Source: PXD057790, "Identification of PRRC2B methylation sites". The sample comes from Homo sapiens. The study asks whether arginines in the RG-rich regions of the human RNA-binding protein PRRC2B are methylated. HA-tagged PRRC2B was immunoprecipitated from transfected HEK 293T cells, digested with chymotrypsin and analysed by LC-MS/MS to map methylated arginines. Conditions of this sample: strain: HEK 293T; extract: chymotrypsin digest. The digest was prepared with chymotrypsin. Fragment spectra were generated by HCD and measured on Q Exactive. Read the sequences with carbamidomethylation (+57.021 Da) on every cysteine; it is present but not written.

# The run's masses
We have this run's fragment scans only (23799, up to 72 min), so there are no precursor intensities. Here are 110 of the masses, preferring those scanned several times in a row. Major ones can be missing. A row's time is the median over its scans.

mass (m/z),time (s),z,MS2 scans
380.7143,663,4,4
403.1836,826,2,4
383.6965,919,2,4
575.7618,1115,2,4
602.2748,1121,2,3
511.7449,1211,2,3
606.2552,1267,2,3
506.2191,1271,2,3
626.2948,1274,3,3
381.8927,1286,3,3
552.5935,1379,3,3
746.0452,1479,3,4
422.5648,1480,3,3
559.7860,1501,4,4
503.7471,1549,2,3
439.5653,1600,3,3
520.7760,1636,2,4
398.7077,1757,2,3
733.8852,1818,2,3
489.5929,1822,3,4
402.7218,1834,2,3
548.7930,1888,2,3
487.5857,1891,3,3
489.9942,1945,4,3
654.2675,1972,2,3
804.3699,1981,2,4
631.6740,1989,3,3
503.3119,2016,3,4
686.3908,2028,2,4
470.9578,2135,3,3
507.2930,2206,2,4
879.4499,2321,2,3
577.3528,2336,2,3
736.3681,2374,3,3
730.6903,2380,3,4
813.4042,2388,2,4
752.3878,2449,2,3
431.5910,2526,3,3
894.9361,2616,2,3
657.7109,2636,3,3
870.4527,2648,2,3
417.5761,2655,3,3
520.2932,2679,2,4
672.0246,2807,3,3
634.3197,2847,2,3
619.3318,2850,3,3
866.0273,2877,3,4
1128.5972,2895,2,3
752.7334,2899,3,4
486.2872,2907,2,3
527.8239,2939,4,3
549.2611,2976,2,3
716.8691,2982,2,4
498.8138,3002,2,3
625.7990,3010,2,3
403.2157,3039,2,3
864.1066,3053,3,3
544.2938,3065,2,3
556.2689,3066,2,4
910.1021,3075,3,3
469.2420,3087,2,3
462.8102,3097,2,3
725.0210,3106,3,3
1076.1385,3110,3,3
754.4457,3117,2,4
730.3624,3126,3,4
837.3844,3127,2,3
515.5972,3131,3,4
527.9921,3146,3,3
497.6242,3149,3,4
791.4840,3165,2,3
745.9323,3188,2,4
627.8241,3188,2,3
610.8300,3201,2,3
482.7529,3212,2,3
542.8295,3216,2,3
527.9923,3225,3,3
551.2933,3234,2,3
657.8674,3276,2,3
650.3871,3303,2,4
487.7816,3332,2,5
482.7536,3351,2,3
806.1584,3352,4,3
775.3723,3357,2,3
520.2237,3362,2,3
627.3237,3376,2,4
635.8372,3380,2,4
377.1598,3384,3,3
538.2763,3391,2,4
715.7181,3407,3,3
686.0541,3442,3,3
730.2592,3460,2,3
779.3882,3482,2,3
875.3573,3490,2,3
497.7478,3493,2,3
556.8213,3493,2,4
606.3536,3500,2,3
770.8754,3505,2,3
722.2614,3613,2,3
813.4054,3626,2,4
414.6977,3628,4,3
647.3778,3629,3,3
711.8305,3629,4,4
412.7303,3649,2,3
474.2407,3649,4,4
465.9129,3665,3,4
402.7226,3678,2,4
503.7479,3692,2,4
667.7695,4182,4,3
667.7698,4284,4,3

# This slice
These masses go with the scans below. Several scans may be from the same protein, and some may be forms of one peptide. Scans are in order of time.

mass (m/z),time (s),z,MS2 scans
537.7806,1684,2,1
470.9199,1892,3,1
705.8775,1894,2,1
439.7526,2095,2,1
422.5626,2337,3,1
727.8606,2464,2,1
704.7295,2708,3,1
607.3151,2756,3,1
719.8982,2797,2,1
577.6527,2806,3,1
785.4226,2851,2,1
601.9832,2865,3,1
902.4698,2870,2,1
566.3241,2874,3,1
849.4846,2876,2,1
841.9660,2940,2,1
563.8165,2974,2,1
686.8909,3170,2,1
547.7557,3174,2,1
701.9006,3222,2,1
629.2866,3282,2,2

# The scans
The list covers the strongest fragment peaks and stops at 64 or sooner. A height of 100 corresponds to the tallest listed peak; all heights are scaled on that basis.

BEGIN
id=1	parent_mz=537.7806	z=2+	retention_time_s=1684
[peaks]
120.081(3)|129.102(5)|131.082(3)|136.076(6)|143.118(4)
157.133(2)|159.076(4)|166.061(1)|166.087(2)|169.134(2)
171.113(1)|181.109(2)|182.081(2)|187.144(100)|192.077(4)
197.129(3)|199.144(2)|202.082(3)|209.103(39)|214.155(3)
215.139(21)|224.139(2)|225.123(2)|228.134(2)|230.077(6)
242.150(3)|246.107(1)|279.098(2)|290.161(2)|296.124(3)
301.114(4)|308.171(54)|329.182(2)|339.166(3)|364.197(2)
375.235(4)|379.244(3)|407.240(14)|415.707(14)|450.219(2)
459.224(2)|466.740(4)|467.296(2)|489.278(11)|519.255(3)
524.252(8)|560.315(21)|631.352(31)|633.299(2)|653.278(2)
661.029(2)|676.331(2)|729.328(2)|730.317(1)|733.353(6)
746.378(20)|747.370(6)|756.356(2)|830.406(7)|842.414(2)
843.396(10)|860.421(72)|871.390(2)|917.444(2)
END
Candidate: TLNDAANSRL [high]
Protein: Leucine-rich PPR motif-containing protein, mitochondrial (LRPPRC, P42704)
Ion assignments:
- a2, 187.144
- y8, 860.421
- y6, 631.352
- b2, 215.139
- y5, 560.315
- y7, 746.378
- y4, 489.278
- y8-NH3, 843.396
- int(ND), 230.077
- y3, 375.235
- int(NDA), 301.114
- b2-H2O, 197.129
- int(NS), 202.082
- y8-H2O, 842.414
- int(LN), 228.134
- b3, 329.182

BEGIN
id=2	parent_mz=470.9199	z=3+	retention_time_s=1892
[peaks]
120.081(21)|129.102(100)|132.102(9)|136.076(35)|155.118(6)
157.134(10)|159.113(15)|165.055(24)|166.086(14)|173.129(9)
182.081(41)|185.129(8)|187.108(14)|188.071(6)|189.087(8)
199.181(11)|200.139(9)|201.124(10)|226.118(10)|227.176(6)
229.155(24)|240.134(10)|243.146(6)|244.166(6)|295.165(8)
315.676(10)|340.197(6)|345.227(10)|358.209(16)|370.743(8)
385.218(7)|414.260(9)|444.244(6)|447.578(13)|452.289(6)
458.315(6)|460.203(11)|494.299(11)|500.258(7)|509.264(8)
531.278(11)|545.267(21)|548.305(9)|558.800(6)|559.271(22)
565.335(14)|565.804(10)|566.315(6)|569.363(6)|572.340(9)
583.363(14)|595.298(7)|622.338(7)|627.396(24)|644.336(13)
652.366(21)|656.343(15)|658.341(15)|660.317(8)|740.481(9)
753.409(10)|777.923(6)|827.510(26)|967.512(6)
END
Candidate: VSEKDVTSAKALY [high]
Protein: Leucine-rich PPR motif-containing protein, mitochondrial (LRPPRC, P42704)
Ion assignments:
- y1, 182.081
- immonium Y, 136.076
- b5, 559.271
- y6, 652.366
- int(SAKA), 358.209
- a2, 159.113
- y12²⁺, 656.343
- b6, 658.341
- b2, 187.108
- y5, 565.335
- int(SEKD), 460.203
- y4, 494.299
- a5, 531.278
- y7, 753.409
- y10²⁺, 548.305
- y2, 295.165
- b4, 444.244
- y9, 967.512
- b11²⁺, 558.800

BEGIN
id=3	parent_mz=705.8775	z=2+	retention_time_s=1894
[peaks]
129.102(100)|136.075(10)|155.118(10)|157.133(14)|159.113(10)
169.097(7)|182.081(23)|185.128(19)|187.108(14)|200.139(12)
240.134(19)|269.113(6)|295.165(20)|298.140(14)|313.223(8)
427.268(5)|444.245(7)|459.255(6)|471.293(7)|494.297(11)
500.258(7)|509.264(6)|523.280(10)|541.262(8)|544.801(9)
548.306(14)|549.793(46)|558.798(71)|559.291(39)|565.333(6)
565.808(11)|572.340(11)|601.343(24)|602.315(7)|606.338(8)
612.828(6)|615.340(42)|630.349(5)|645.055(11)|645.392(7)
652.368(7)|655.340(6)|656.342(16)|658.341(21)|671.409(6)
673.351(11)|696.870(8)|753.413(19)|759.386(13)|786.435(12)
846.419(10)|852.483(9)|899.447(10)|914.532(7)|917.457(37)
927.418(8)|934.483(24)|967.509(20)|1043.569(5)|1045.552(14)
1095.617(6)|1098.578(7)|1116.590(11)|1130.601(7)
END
Same neutral mass as scan 2, at another charge and at about the same time. Shared peaks include that scan's y2, y4, y5, y6, y7, y9, y10²⁺ and y12²⁺.
Candidate: VSEKDVTSAKALY [high]
Protein: Leucine-rich PPR motif-containing protein, mitochondrial (LRPPRC, P42704)
Ion assignments:
- b11²⁺, 558.798
- b11-H2O²⁺, 549.793
- b12²⁺, 615.340
- b9, 917.457
- y1, 182.081
- b6, 658.341
- y9, 967.509
- y2, 295.165
- int(AL), 185.128
- y7, 753.413
- y12²⁺, 656.342
- y10²⁺, 548.306
- int(AL-CO), 157.133
- b10, 1045.552
- b3-H2O, 298.140
- b2, 187.108
- b7, 759.386
- int(AK), 200.139
- b11, 1116.590
- y4, 494.297
- b10²⁺, 523.280
- b9-H2O, 899.447
- immonium Y, 136.075
- a2, 159.113
- b8, 846.419
- y8, 852.483
- precursor-H2O²⁺, 696.870
- b12-H2O²⁺, 606.338
- b5-H2O, 541.262
- int(KAL), 313.223
- y6, 652.368
- b4, 444.245
- b11-H2O, 1098.578
- b2-H2O, 169.097
- y5, 565.333
- y11²⁺, 612.828
- a6, 630.349

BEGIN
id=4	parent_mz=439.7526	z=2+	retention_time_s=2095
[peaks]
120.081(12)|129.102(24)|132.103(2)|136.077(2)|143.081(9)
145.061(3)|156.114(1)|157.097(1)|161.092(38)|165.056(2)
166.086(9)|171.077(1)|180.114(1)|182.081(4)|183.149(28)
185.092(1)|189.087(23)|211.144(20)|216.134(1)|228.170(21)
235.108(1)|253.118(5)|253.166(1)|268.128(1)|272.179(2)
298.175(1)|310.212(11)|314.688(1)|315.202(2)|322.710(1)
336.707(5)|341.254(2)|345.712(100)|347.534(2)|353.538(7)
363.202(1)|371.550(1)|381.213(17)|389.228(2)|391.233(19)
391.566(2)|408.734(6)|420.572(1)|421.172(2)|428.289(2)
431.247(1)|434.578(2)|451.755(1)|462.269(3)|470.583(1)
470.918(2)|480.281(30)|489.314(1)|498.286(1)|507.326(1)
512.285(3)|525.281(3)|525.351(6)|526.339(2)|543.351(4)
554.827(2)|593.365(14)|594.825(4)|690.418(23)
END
Candidate: TSPIVKSF [high]
Ion assignments:
- y6²⁺, 345.712
- a2, 161.092
- y4, 480.281
- int(PI-CO), 183.149
- y6, 690.418
- b2, 189.087
- int(VK), 228.170
- int(PI), 211.144
- y3, 381.213
- y5, 593.365
- immonium F, 120.081
- int(PIV), 310.212
- y1, 166.086
- y2, 253.118
- y6-H2O²⁺, 336.707
- y4-H2O, 462.269
- int(IVKS), 428.289
- y7²⁺, 389.228
- int(VKS), 315.202
- int(IVK), 341.254
- b3-H2O, 268.128
- y2-H2O, 235.108
- int(SP), 185.092
- y3-H2O, 363.202
- int(SP-CO), 157.097
- int(SPI), 298.175
- b2-H2O, 171.077
- int(KS), 216.134

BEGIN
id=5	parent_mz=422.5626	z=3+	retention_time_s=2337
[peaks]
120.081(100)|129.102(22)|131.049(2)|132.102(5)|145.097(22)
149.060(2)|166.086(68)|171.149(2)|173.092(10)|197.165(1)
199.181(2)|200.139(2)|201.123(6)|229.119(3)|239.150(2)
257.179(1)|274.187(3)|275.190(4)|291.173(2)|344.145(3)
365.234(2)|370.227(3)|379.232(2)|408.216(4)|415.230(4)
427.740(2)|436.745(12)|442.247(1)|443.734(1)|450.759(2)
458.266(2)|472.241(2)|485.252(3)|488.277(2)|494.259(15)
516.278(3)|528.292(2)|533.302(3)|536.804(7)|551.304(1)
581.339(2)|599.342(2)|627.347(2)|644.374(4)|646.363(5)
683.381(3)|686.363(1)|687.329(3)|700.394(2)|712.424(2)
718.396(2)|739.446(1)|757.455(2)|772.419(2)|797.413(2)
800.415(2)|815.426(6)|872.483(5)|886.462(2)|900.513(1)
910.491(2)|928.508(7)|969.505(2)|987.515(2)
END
Candidate: TAKNTKLDDLF [high]
Protein: Leucine-rich PPR motif-containing protein, mitochondrial (LRPPRC, P42704)
Ion assignments:
- immonium F, 120.081
- y1, 166.086
- a2, 145.097
- b9²⁺, 494.259
- b8²⁺, 436.745
- b2, 173.092
- int(LD-CO), 201.123
- b8, 872.483
- b4, 415.230
- b6, 644.374
- int(LD), 229.119
- b5, 516.278
- int(LDD), 344.145
- b7-H2O²⁺, 370.227
- b9-H2O²⁺, 485.252
- b7, 757.455
- b9, 987.515
- int(AK), 200.139
- b7²⁺, 379.232
- int(KLDD), 472.241
- b8-H2O²⁺, 427.740
- b9-H2O, 969.505
- b6-NH3, 627.347
- b7-H2O, 739.446

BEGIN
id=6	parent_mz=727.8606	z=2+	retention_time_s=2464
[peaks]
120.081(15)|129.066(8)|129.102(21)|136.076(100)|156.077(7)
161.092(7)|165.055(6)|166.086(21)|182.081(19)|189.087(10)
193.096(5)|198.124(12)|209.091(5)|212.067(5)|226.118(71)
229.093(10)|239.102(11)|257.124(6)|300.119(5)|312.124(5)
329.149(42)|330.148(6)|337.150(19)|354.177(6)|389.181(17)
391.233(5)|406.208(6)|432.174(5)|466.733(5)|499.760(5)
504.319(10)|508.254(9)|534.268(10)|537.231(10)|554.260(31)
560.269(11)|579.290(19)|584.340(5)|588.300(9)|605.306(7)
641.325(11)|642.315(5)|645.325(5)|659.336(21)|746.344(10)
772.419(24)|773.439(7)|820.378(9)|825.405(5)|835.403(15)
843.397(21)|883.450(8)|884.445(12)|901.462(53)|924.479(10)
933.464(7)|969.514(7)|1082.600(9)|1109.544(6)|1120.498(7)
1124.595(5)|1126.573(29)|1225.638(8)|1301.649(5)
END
Candidate: TSENKVIEPQYF [high]
Protein: Leucine-rich PPR motif-containing protein, mitochondrial (LRPPRC, P42704)
Ion assignments:
- immonium Y, 136.076
- int(PQ), 226.118
- b8, 901.462
- y2, 329.149
- y4, 554.260
- b10, 1126.573
- b7, 772.419
- b6, 659.336
- y1, 166.086
- int(PQY), 389.181
- immonium F, 120.081
- int(PQ-CO), 198.124
- b5, 560.269
- b6-H2O, 641.325
- y4-NH3, 537.231
- b2, 189.087
- b8-H2O, 883.450
- a2, 161.092
- b10-NH3, 1109.544
- b3-H2O, 300.119
- b11²⁺, 645.325
- b4, 432.174
- b6-NH3, 642.315
- b9²⁺, 499.760
Likely co-fragmented peptide: GAQPPQGQAPPPVIPPPNQAGY, 3+, precursor 727.71. Ions: b2 129.066, y1 182.081, y2 239.102, b3 257.124, b4 354.177, b6 579.290, y7 746.344, b9 835.403, y8 843.397, b13 1225.638

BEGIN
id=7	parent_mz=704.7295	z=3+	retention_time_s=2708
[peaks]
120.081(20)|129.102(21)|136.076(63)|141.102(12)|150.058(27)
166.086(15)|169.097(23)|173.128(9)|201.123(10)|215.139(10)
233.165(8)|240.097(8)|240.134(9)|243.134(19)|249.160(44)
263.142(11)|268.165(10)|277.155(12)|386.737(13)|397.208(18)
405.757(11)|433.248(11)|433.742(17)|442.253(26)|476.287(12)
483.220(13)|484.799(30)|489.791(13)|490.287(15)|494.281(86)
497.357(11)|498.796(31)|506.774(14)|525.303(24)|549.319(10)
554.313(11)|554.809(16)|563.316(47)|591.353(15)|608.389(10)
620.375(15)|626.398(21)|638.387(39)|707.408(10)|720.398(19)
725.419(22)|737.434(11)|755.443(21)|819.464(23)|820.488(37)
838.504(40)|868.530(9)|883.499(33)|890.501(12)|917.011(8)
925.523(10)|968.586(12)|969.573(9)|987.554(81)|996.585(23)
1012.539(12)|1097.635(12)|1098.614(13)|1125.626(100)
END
Candidate: RKVIEEQLEPAVEKISIM [high]
Protein: Leucine-rich PPR motif-containing protein, mitochondrial (LRPPRC, P42704)
Ion assignments:
- b9, 1125.626
- y9²⁺, 494.281
- y9, 987.554
- b9²⁺, 563.316
- int(PAVEKI), 638.387
- b7, 883.499
- b8²⁺, 498.796
- y1, 150.058
- b7²⁺, 442.253
- int(PAVEK), 525.303
- b8, 996.585
- y7, 819.464
- int(PA), 169.097
- b6, 755.443
- b5, 626.398
- int(IE), 243.134
- y6, 720.398
- int(EPAV), 397.208
- b7-NH3²⁺, 433.742
- b9-NH3²⁺, 554.809
- b8-NH3²⁺, 490.287
- y5, 591.353
- b8-H2O²⁺, 489.791
- int(PA-CO), 141.102
- a8, 968.586
- a9, 1097.635
- y8, 890.501
- b9-H2O²⁺, 554.313
- b4, 497.357
- b7-H2O²⁺, 433.248
- y2, 263.142
- b6-H2O, 737.434
- b5-H2O, 608.389
- int(PAV), 268.165
- int(IE-CO), 215.139
- int(IS), 201.123
- b16²⁺, 925.523
- int(IS-CO), 173.128
- b16-NH3²⁺, 917.011

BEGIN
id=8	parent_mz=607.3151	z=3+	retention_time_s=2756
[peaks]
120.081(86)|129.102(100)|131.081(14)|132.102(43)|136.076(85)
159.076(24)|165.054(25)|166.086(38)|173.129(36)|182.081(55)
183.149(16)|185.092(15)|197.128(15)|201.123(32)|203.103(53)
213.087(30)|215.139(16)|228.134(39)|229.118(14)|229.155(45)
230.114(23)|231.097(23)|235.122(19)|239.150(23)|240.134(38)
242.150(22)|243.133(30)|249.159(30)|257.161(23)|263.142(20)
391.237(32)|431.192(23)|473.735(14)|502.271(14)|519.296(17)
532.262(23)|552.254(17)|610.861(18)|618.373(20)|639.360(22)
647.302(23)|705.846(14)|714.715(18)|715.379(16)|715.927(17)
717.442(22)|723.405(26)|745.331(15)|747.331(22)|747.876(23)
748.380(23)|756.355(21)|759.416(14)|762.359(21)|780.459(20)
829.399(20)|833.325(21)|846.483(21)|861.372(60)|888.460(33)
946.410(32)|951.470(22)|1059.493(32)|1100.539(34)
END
Candidate: AM(ox)KGDVENIEVVQKML [high]
Protein: Leucine-rich PPR motif-containing protein, mitochondrial (LRPPRC, P42704)
Ion assignments:
- b8, 861.372
- y1, 132.102
- y3, 391.237
- b8²⁺, 431.192
- b7, 747.331
- y6, 717.442
- y7, 846.483
- y5, 618.373
- y2, 263.142
- b10²⁺, 552.254
- y4, 519.296
- y4-NH3, 502.271

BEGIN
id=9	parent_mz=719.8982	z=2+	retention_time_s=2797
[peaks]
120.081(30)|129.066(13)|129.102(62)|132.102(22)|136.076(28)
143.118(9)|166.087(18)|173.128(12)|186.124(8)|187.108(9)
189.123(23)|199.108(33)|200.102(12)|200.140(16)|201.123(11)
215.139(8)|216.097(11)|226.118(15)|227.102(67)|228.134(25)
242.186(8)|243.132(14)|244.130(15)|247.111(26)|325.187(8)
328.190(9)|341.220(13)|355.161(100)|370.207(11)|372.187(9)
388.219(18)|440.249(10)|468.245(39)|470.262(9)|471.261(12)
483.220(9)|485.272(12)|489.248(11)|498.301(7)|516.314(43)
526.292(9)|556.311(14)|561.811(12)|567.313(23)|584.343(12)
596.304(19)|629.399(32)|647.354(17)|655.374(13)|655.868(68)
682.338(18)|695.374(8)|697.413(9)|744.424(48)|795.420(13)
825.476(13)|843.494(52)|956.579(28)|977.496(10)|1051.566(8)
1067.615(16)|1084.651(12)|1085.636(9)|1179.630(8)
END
Candidate: GAPEQLVDLKQAGL [high]
Protein: E3 ubiquitin/ISG15 ligase TRIM25 (TRIM25, Q14258)
Ion assignments:
- b4, 355.161
- y12²⁺, 655.868
- int(PE), 227.102
- y8, 843.494
- y7, 744.424
- y5, 516.314
- int(PEQL), 468.245
- int(PE-CO), 199.108
- y6, 629.399
- y9, 956.579
- y2, 189.123
- int(PEQLV), 567.313
- y1, 132.102
- b6, 596.304
- int(PEQLVD), 682.338
- y4, 388.219
- y12-NH3²⁺, 647.354
- y10-NH3, 1067.615
- b3, 226.118
- int(QLV), 341.220
- y8-H2O, 825.476
- b2, 129.066
- int(QA), 200.102
- int(DLKQ), 485.272
- y4-H2O, 370.207
- b5, 483.220
- b10²⁺, 526.292
- int(EQLV), 470.262
- b11, 1179.630
- int(LK), 242.186
- b7, 695.374

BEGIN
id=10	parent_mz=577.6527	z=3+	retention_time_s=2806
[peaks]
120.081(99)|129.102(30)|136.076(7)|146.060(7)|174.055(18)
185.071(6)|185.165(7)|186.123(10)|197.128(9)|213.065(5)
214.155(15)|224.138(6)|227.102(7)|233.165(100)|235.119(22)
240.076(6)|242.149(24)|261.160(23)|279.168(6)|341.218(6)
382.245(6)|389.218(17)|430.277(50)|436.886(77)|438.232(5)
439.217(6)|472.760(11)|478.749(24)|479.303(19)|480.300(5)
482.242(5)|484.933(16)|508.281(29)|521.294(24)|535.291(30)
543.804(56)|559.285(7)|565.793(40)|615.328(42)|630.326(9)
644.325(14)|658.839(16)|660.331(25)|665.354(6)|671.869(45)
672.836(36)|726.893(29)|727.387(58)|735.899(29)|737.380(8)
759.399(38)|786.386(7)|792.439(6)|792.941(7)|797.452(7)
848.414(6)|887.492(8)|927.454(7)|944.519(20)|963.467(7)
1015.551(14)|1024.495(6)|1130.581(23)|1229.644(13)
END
Candidate: FLQLVDAGKVDDARAL [high]
Protein: Leucine-rich PPR motif-containing protein, mitochondrial (LRPPRC, P42704)
Ion assignments:
- a2, 233.165
- immonium F, 120.081
- y14-NH3²⁺, 727.387
- y4, 430.277
- y13²⁺, 671.869
- y12²⁺, 615.328
- y11²⁺, 565.793
- y7, 759.399
- y14²⁺, 735.899
- y14-H2O²⁺, 726.893
- y10²⁺, 508.281
- y6, 660.331
- int(LQ), 242.149
- y11, 1130.581
- b2, 261.160
- y9, 944.519
- b3, 389.218
- int(LQ-CO), 214.155
- y10, 1015.551
- y12, 1229.644
- y9²⁺, 472.760
- int(GK), 186.123
- y8, 887.492
- y15²⁺ isotope, 792.941
- y15²⁺, 792.439
- int(QLV), 341.218

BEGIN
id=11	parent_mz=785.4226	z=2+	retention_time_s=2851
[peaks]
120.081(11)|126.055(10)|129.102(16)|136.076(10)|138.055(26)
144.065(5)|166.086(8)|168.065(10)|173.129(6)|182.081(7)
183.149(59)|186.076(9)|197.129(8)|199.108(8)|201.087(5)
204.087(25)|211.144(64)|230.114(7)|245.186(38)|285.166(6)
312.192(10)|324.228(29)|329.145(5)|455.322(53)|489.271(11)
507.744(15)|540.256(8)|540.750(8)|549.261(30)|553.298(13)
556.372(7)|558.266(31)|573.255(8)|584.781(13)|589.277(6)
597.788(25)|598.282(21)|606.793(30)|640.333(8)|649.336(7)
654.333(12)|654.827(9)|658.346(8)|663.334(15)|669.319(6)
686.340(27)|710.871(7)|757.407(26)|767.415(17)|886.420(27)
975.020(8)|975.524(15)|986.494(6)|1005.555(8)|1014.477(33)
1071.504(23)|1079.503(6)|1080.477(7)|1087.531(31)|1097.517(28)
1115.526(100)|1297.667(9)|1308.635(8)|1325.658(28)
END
Candidate: QRCGAIAEQTPILL [high]
Protein: Leucine-rich PPR motif-containing protein, mitochondrial (LRPPRC, P42704)
Ion assignments:
- b10, 1115.526
- int(PI), 211.144
- int(PI-CO), 183.149
- y4, 455.322
- y2, 245.186
- b9, 1014.477
- a10, 1087.531
- b10²⁺, 558.266
- b11²⁺, 606.793
- b10-H2O²⁺, 549.261
- int(PIL), 324.228
- b12, 1325.658
- b10-H2O, 1097.517
- b8, 886.420
- b6, 686.340
- b11-H2O²⁺, 597.788
- b11-NH3²⁺, 598.282
- b9²⁺, 507.744
- b12²⁺, 663.334
- b12-H2O²⁺, 654.333
- int(TPI), 312.192
- b12-NH3²⁺, 654.827
- a12, 1297.667
- a6, 658.346
- int(TP), 199.108
- b12-NH3, 1308.635
- b5, 573.255
- b13-H2O²⁺, 710.871
- int(QT), 230.114
- y5, 556.372
- b2, 285.166
- b6-NH3, 669.319
- int(AEQ), 329.145
- int(AE), 201.087

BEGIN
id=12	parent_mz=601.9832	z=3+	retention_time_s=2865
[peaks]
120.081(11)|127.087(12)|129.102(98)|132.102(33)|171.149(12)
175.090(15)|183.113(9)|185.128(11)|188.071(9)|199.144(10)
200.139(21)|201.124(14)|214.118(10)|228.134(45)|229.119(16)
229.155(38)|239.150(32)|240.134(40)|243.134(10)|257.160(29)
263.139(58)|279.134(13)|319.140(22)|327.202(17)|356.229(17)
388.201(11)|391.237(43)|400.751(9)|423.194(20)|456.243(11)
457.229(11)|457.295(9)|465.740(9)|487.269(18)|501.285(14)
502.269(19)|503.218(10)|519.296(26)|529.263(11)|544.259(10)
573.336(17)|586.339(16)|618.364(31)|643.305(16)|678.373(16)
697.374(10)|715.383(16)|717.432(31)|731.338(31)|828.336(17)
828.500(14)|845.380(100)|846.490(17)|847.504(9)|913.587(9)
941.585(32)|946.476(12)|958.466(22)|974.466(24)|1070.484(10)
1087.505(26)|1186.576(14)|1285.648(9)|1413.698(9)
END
Compared with scan 8, the neutral mass is about 16.00 Da lighter. Recurring here: that scan's y1, y2, y3, y4, y5 and y6. Shifted by that mass, divided by the ion's charge: that scan's b7 to 731.338, b8 to 845.380, b8²⁺ to 423.194, b10²⁺ to 544.259.
Candidate: AMKGDVENIEVVQKML [high]
Protein: Leucine-rich PPR motif-containing protein, mitochondrial (LRPPRC, P42704)
Ion assignments:
- b8, 845.380
- y2, 263.139
- int(NI), 228.134
- y3, 391.237
- y1, 132.102
- b7, 731.338
- y6, 717.432
- y5, 618.364
- int(QK), 257.160
- y4, 519.296
- b10, 1087.505
- b9, 958.466
- int(NI-CO), 200.139
- b8²⁺, 423.194
- y4-NH3, 502.269
- int(VQKM), 487.269
- int(VVQ), 327.202
- int(VQK), 356.229
- int(VE), 229.119
- a2, 175.090
- y4-H2O, 501.285
- b11, 1186.576
- int(VE-CO), 201.124
- int(VV-CO), 171.149
- b4, 388.201
- int(VENI), 456.243
- b10²⁺, 544.259
- b10-NH3, 1070.484
- int(IE), 243.134
- int(VV), 199.144
- b12, 1285.648
- b13, 1413.698

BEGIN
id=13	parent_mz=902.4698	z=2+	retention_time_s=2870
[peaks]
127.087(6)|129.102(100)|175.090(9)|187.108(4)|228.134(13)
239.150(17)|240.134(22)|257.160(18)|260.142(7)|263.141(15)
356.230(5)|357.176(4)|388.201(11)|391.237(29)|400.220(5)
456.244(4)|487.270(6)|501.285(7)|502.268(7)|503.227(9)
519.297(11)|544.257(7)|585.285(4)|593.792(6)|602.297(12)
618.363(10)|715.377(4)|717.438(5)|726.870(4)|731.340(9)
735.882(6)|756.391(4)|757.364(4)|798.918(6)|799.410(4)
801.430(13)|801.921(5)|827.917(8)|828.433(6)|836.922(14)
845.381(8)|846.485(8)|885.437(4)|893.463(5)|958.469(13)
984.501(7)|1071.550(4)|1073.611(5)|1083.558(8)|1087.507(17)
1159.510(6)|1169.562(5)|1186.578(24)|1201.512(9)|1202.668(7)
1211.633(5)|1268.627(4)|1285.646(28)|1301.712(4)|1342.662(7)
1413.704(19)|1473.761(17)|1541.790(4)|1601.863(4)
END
The same neutral mass as scan 12, at another charge and at about the same time. Recurring here: that scan's b11, b12, b13, y2, y3, y4, y5 and y6.
Candidate: AMKGDVENIEVVQKML [high]
Protein: Leucine-rich PPR motif-containing protein, mitochondrial (LRPPRC, P42704)
Ion assignments:
- y3, 391.237
- b12, 1285.646
- b11, 1186.578
- b13, 1413.704
- int(QK), 257.160
- b10, 1087.507
- y13, 1473.761
- y2, 263.141
- b15²⁺, 836.922
- b9, 958.469
- y14²⁺, 801.430
- int(NI), 228.134
- b6, 602.297
- b4, 388.201
- y4, 519.297
- y5, 618.363
- b7, 731.340
- b5, 503.227
- a2, 175.090
- b15-H2O²⁺, 827.917
- b8, 845.381
- b10²⁺, 544.257
- y4-NH3, 502.268
- y4-H2O, 501.285
- int(MK), 260.142
- int(VQKM), 487.270
- b11²⁺, 593.792
- int(VQK), 356.230
- y9, 1073.611
- precursor-H2O²⁺, 893.463
- y6, 717.438
- int(KGDV), 400.220
- int(VENI), 456.244
- y11, 1301.712
- b11-NH3²⁺, 585.285
- y14, 1601.863
- b12-NH3, 1268.627
- b14, 1541.790
- int(ENI), 357.176

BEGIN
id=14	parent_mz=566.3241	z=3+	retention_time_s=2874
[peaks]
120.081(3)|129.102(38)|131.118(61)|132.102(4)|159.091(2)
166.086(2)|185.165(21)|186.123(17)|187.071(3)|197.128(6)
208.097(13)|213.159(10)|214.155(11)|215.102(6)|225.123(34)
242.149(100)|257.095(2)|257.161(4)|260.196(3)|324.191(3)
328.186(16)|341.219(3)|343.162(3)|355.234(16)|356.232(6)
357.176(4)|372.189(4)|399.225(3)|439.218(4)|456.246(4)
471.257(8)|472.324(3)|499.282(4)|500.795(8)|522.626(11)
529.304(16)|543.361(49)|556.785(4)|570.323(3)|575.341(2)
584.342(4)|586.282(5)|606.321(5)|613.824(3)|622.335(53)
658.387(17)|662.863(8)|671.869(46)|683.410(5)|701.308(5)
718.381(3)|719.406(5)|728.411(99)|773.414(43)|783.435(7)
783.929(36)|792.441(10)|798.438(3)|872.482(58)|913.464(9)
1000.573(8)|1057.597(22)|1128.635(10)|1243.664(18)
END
Candidate: LQLVDAGKVDDARALL [high]
Protein: Leucine-rich PPR motif-containing protein, mitochondrial (LRPPRC, P42704)
Ion assignments:
- b2, 242.149
- y14²⁺, 728.411
- y8, 872.482
- y12²⁺, 622.335
- y5, 543.361
- y13²⁺, 671.869
- y7, 773.414
- y15-NH3²⁺, 783.929
- b2-NH3, 225.123
- y10, 1057.597
- int(LV-CO), 185.165
- y12, 1243.664
- int(GK), 186.123
- y6, 658.387
- y10²⁺, 529.304
- b3, 355.234
- int(LVD), 328.186
- a2, 214.155
- y15²⁺, 792.441
- int(LV), 213.159
- y11, 1128.635
- y9²⁺, 500.795
- y13-H2O²⁺, 662.863
- y9, 1000.573
- b15²⁺, 783.435
- int(VD), 215.102
- int(AGKV), 356.232
- y14-H2O²⁺, 719.406
- int(DAGK), 372.189
- int(AGK), 257.161
- y1, 132.102
- int(QLVD), 456.246
- y12-NH3²⁺, 613.824
- int(QLV), 341.219
- int(VDAG), 343.162
- b14-NH3²⁺, 718.381
- int(LVDA), 399.225
- y4, 472.324
- int(DA), 187.071

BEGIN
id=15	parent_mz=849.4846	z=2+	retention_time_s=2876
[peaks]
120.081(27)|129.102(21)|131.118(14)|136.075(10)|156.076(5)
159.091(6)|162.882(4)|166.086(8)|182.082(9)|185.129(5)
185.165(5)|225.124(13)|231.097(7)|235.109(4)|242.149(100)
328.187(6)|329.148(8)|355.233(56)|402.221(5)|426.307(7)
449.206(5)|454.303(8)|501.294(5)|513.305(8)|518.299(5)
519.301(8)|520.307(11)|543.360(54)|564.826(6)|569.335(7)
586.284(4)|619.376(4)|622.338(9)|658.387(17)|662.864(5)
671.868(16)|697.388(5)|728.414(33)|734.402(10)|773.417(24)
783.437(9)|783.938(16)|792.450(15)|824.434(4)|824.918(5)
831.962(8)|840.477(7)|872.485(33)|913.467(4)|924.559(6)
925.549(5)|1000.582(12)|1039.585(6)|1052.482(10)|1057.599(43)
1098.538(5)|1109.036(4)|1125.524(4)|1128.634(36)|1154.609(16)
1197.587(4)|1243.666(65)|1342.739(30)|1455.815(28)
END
Candidate: LQLVDAGKVDDARALL selected as M+1 [high]
Protein: Leucine-rich PPR motif-containing protein, mitochondrial (LRPPRC, P42704)
Ion assignments:
- b2, 242.149
- y12, 1243.666
- b3, 355.233
- y5, 543.360
- y10, 1057.599
- y11, 1128.634
- y14²⁺, 728.414
- y8, 872.485
- y13, 1342.739
- y14, 1455.815
- y7, 773.417
- y6, 658.387
- b11, 1154.609
- y13²⁺, 671.868
- y15-NH3²⁺, 783.938
- y15²⁺, 792.450
- b2-NH3, 225.124
- y9, 1000.582
- y10-H2O²⁺, 520.307
- y12²⁺, 622.338
- b15²⁺, 783.437
- b4, 454.303
- b5, 569.335
- precursor-NH3²⁺, 840.477
- a4, 426.307
- y11²⁺, 564.826
- b9, 924.559
- b10, 1039.585
- int(LVD), 328.187
- b7, 697.388
- int(AL), 185.129
- y13-H2O²⁺, 662.864

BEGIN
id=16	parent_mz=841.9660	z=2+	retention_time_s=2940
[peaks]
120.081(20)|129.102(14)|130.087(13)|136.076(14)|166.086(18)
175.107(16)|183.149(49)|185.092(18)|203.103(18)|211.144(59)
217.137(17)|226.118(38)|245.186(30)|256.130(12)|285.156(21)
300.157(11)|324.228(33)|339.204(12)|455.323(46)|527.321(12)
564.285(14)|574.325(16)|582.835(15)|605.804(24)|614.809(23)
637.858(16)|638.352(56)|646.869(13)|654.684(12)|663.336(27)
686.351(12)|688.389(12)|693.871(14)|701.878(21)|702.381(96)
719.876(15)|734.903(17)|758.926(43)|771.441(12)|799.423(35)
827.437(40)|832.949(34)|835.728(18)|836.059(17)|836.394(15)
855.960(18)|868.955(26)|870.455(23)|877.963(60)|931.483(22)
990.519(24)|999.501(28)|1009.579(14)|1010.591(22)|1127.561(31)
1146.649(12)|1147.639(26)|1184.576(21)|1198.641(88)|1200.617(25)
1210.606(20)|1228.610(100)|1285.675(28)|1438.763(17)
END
Compared with scan 11, the neutral mass is about 113.09 Da heavier. Recurring here: that scan's y2 and y4. Shifted by that mass, divided by the ion's charge: that scan's b6 to 799.423 (b7 here), b8 to 999.501 (b9 here), b9 to 1127.561 (b10 here), b9²⁺ to 564.285 (b10²⁺ here), b10 to 1228.610 (b11 here).
Candidate: LQRCGAIAEQTPILL [high]
Protein: Leucine-rich PPR motif-containing protein, mitochondrial (LRPPRC, P42704)
Ion assignments:
- b11, 1228.610
- y4, 455.323
- b7, 799.423
- int(PIL), 324.228
- b10, 1127.561
- y2, 245.186
- b9, 999.501
- y12, 1285.675
- b12²⁺, 663.336
- a11, 1200.617
- b11-H2O²⁺, 605.804
- b8, 870.455
- b11²⁺, 614.809
- b11-H2O, 1210.606
- b13²⁺, 719.876
- b10²⁺, 564.285

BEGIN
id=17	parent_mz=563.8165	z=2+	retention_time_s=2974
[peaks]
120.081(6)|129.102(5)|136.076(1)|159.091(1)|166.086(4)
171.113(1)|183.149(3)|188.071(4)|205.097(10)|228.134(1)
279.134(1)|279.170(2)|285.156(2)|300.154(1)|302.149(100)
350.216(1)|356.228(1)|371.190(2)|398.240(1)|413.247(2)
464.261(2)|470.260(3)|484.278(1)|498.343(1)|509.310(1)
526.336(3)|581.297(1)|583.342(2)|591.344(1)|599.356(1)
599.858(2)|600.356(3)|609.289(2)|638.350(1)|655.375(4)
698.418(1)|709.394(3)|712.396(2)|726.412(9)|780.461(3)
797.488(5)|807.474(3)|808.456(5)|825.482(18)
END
Candidate: KNLGIEAVPW [high]
Protein: Dimethyladenosine transferase 2, mitochondrial (TFB2M, Q9H5Q4)
Ion assignments:
- y2, 302.149
- b8, 825.482
- y1, 205.097
- b7, 726.412
- b8-NH3, 808.456
- a8, 797.488
- b6, 655.375
- b5, 526.336
- b8-H2O, 807.474
- int(GIEA), 371.190
- b4, 413.247
- int(NLG), 285.156
- b3, 356.228
- a7, 698.418
- int(GIE), 300.154
- a5, 498.343
- int(NL), 228.134
- b5-NH3, 509.310
- int(LG), 171.113
- b6-NH3, 638.350
- int(NLGI), 398.240
- immonium W, 159.091

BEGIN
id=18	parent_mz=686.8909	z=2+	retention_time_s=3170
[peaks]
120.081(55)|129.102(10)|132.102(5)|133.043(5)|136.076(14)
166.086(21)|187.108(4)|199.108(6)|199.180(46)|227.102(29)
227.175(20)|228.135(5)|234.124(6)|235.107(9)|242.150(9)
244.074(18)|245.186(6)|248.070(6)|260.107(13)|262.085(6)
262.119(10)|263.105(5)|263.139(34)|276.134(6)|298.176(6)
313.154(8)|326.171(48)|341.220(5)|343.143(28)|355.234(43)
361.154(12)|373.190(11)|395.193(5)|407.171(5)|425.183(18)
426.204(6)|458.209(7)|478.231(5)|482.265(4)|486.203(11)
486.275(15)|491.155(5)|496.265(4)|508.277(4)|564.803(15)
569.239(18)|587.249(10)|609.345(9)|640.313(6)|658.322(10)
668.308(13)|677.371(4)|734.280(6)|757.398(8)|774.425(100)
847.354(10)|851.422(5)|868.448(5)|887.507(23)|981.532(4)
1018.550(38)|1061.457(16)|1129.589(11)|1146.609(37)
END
Candidate: LIQMIPRQNLF [high]
Protein: Dimethyladenosine transferase 2, mitochondrial (TFB2M, Q9H5Q4)
Ion assignments:
- y6, 774.425
- immonium F, 120.081
- a2, 199.180
- b3, 355.234
- y8, 1018.550
- y9, 1146.609
- y7, 887.507
- y1, 166.086
- b2, 227.175
- b4, 486.275
- int(QM), 260.107
- int(IQM), 373.190
- y9-NH3, 1129.589
- int(IQ), 242.150
- int(PRQNL), 609.345
- y6-NH3, 757.398
- int(NL), 228.135
- y5, 677.371
- int(PRQN), 496.265

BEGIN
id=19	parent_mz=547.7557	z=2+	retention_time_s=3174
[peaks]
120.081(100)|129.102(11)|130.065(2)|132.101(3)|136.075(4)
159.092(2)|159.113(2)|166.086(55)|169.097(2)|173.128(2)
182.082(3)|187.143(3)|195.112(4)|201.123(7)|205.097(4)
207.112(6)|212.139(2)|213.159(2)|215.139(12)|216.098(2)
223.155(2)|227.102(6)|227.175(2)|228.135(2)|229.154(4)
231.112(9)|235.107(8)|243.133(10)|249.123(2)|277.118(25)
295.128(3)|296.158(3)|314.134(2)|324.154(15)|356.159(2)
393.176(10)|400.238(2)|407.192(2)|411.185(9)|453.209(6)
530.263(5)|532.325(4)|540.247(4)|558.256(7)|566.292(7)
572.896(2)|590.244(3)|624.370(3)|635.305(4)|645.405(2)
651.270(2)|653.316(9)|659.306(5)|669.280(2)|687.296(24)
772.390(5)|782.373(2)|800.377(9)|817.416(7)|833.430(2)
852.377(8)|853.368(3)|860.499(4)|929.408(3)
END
Candidate: IEPPESFEF [medium]
Protein: Leucine-rich PPR motif-containing protein, mitochondrial (LRPPRC, P42704), if the peptide is right
Ion assignments:
- immonium F, 120.081
- y1, 166.086
- y2-H2O, 277.118
- int(PPESFE), 687.296
- int(EPP), 324.154
- a2, 215.139
- b2, 243.133
- b7, 800.377
- b6, 653.316
- int(PPES), 411.185
- y7, 852.377
- int(SF), 235.107
- b5, 566.292
- int(PPESF), 558.256
- int(SF-CO), 207.112
- int(EP), 227.102
- a7, 772.390
- int(PP), 195.112
- b6-H2O, 635.305
- b8, 929.408
- int(PESFE), 590.244
- y2, 295.128
- b7-H2O, 782.373
- int(PES), 314.134

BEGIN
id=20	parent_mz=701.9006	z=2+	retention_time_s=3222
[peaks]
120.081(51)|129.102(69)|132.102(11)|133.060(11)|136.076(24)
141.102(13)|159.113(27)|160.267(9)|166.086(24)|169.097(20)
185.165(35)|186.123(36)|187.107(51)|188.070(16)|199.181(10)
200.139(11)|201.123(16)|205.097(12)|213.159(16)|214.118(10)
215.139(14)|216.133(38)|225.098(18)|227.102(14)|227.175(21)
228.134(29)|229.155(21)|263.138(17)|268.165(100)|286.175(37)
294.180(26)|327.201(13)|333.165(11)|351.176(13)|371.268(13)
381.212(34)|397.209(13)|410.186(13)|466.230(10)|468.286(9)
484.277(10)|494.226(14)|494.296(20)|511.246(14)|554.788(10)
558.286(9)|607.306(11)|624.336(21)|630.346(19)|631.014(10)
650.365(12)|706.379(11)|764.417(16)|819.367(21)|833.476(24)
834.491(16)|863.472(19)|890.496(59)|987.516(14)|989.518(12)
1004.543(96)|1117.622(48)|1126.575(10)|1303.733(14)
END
Candidate: VSVINGPEIISKF [high]
Protein: ATPase family gene 2 protein homolog A (AFG2A, Q8NB90)
Ion assignments:
- b3-H2O, 268.165
- y9, 1004.543
- y8, 890.496
- b2, 187.107
- immonium F, 120.081
- y10, 1117.622
- int(SK), 216.133
- b3, 286.175
- int(VI-CO), 185.165
- y3, 381.212
- int(IN), 228.134
- a2, 159.113
- y2, 294.180
- y1, 166.086
- y7, 833.476
- int(II), 227.175
- y4, 494.296
- b2-H2O, 169.097
- int(IS), 201.123
- int(VI), 213.159
- int(PE), 227.102
- y12, 1303.733
- y9-NH3, 987.516
- int(VIN), 327.201
- int(GPEI), 397.209
- int(IN-CO), 200.139
- int(II-CO), 199.181

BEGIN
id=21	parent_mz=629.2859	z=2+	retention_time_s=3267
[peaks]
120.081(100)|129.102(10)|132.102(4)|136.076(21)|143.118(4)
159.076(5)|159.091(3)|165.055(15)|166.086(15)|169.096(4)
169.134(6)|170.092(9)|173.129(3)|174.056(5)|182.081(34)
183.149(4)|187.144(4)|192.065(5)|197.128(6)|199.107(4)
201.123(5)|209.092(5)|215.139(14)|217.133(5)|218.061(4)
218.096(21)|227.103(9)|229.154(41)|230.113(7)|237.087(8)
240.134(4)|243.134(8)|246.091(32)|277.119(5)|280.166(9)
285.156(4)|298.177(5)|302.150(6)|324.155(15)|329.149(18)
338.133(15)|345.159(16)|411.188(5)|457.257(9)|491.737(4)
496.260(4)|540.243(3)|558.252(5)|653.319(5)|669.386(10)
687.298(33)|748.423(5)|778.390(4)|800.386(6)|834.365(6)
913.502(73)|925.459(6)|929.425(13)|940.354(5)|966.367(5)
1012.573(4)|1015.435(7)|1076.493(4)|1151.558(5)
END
Candidate: IEPPESFEFY [high]
Protein: Leucine-rich PPR motif-containing protein, mitochondrial (LRPPRC, P42704)
Ion assignments:
- immonium F, 120.081
- y1, 182.081
- int(PPESFE), 687.298
- immonium Y, 136.076
- y2, 329.149
- int(EPP), 324.155
- a2, 215.139
- b8, 929.425
- b2, 243.134
- y8, 1015.435
- b7, 800.386
- int(PPESF), 558.252
- b6, 653.319
- int(PPES), 411.188
- b9, 1076.493

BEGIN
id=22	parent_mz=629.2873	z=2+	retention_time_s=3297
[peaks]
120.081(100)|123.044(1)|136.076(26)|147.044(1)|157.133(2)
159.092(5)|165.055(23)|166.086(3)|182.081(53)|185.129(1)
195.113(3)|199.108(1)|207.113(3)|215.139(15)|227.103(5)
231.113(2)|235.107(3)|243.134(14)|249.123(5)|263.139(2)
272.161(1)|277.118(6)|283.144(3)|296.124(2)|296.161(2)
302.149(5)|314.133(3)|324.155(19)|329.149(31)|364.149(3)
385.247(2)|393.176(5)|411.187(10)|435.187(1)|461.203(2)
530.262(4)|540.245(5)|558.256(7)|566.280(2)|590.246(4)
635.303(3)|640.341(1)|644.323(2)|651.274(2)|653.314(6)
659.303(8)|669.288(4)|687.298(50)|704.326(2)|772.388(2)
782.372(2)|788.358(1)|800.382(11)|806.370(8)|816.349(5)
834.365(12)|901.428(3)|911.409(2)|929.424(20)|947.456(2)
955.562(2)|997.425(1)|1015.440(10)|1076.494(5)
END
Same precursor as scan 21. Recurring here: that scan's b2, b6, b7, b8, b9, y1, y2 and y8.
Candidate: IEPPESFEFY [high]
Protein: Leucine-rich PPR motif-containing protein, mitochondrial (LRPPRC, P42704)
Ion assignments:
- immonium F, 120.081
- y1, 182.081
- int(PPESFE), 687.298
- y2, 329.149
- immonium Y, 136.076
- b8, 929.424
- int(EPP), 324.155
- a2, 215.139
- b2, 243.134
- b7, 800.382
- y8, 1015.440
- int(PPES), 411.187
- int(PPESF), 558.256
- int(FE), 277.118
- b6, 653.314
- int(EP), 227.103
- b9, 1076.494
- int(FE-CO), 249.123
- int(PESFE), 590.246
- int(PES), 314.133
- a8, 901.428
- int(PP), 195.113
- b6-H2O, 635.303
- int(ESF), 364.149
- int(SF), 235.107
- int(SF-CO), 207.113
- a7, 772.388
- b8-H2O, 911.409
- int(PES-H2O), 296.124
- b7-H2O, 782.372
- int(PESF), 461.203
- b5, 566.280
- y8-H2O, 997.425
- int(EP-CO), 199.108

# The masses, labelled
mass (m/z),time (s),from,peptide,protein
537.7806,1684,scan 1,TLNDAANSRL,LRPPRC
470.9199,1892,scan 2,VSEKDVTSAKALY,LRPPRC
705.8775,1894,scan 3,VSEKDVTSAKALY,LRPPRC
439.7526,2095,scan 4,TSPIVKSF,-
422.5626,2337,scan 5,TAKNTKLDDLF,LRPPRC
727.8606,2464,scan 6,TSENKVIEPQYF,LRPPRC
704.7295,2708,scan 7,RKVIEEQLEPAVEKISIM,LRPPRC
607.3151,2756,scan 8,AM(ox)KGDVENIEVVQKML,LRPPRC
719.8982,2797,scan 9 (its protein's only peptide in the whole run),GAPEQLVDLKQAGL,TRIM25 (rests on one peptide)
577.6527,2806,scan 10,FLQLVDAGKVDDARAL,LRPPRC
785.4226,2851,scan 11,QRCGAIAEQTPILL,LRPPRC
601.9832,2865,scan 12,AMKGDVENIEVVQKML,LRPPRC
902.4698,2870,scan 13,AMKGDVENIEVVQKML,LRPPRC
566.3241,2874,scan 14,LQLVDAGKVDDARALL,LRPPRC
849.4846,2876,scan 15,LQLVDAGKVDDARALL selected as M+1,LRPPRC
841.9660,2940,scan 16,LQRCGAIAEQTPILL,LRPPRC
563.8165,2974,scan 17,KNLGIEAVPW,TFB2M
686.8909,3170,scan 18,LIQMIPRQNLF,TFB2M
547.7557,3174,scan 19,IEPPESFEF (uncertain),"LRPPRC, if the peptide is right"
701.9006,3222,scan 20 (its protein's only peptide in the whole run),VSVINGPEIISKF,AFG2A (rests on one peptide)
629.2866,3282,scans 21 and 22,IEPPESFEFY,LRPPRC

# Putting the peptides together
- Scans 1, 2, 3, 5, 6, 7, 8, 10, 11, 12, 13, 14, 15, 16, 21 and 22: 11 peptides of Leucine-rich PPR motif-containing protein, mitochondrial (LRPPRC, P42704). These scans cover residues 1101-1110, 1150-1165, 1205-1216, 1223-1240, 1258-1288, 1329-1341, 1345-1355 and 1373-1382 of its 1394 residues. Scan 19 may belong here too.
- Scans 17 and 18: 2 peptides of Dimethyladenosine transferase 2, mitochondrial (TFB2M, Q9H5Q4). These scans cover residues 174-183 and 298-308 of its 396 residues.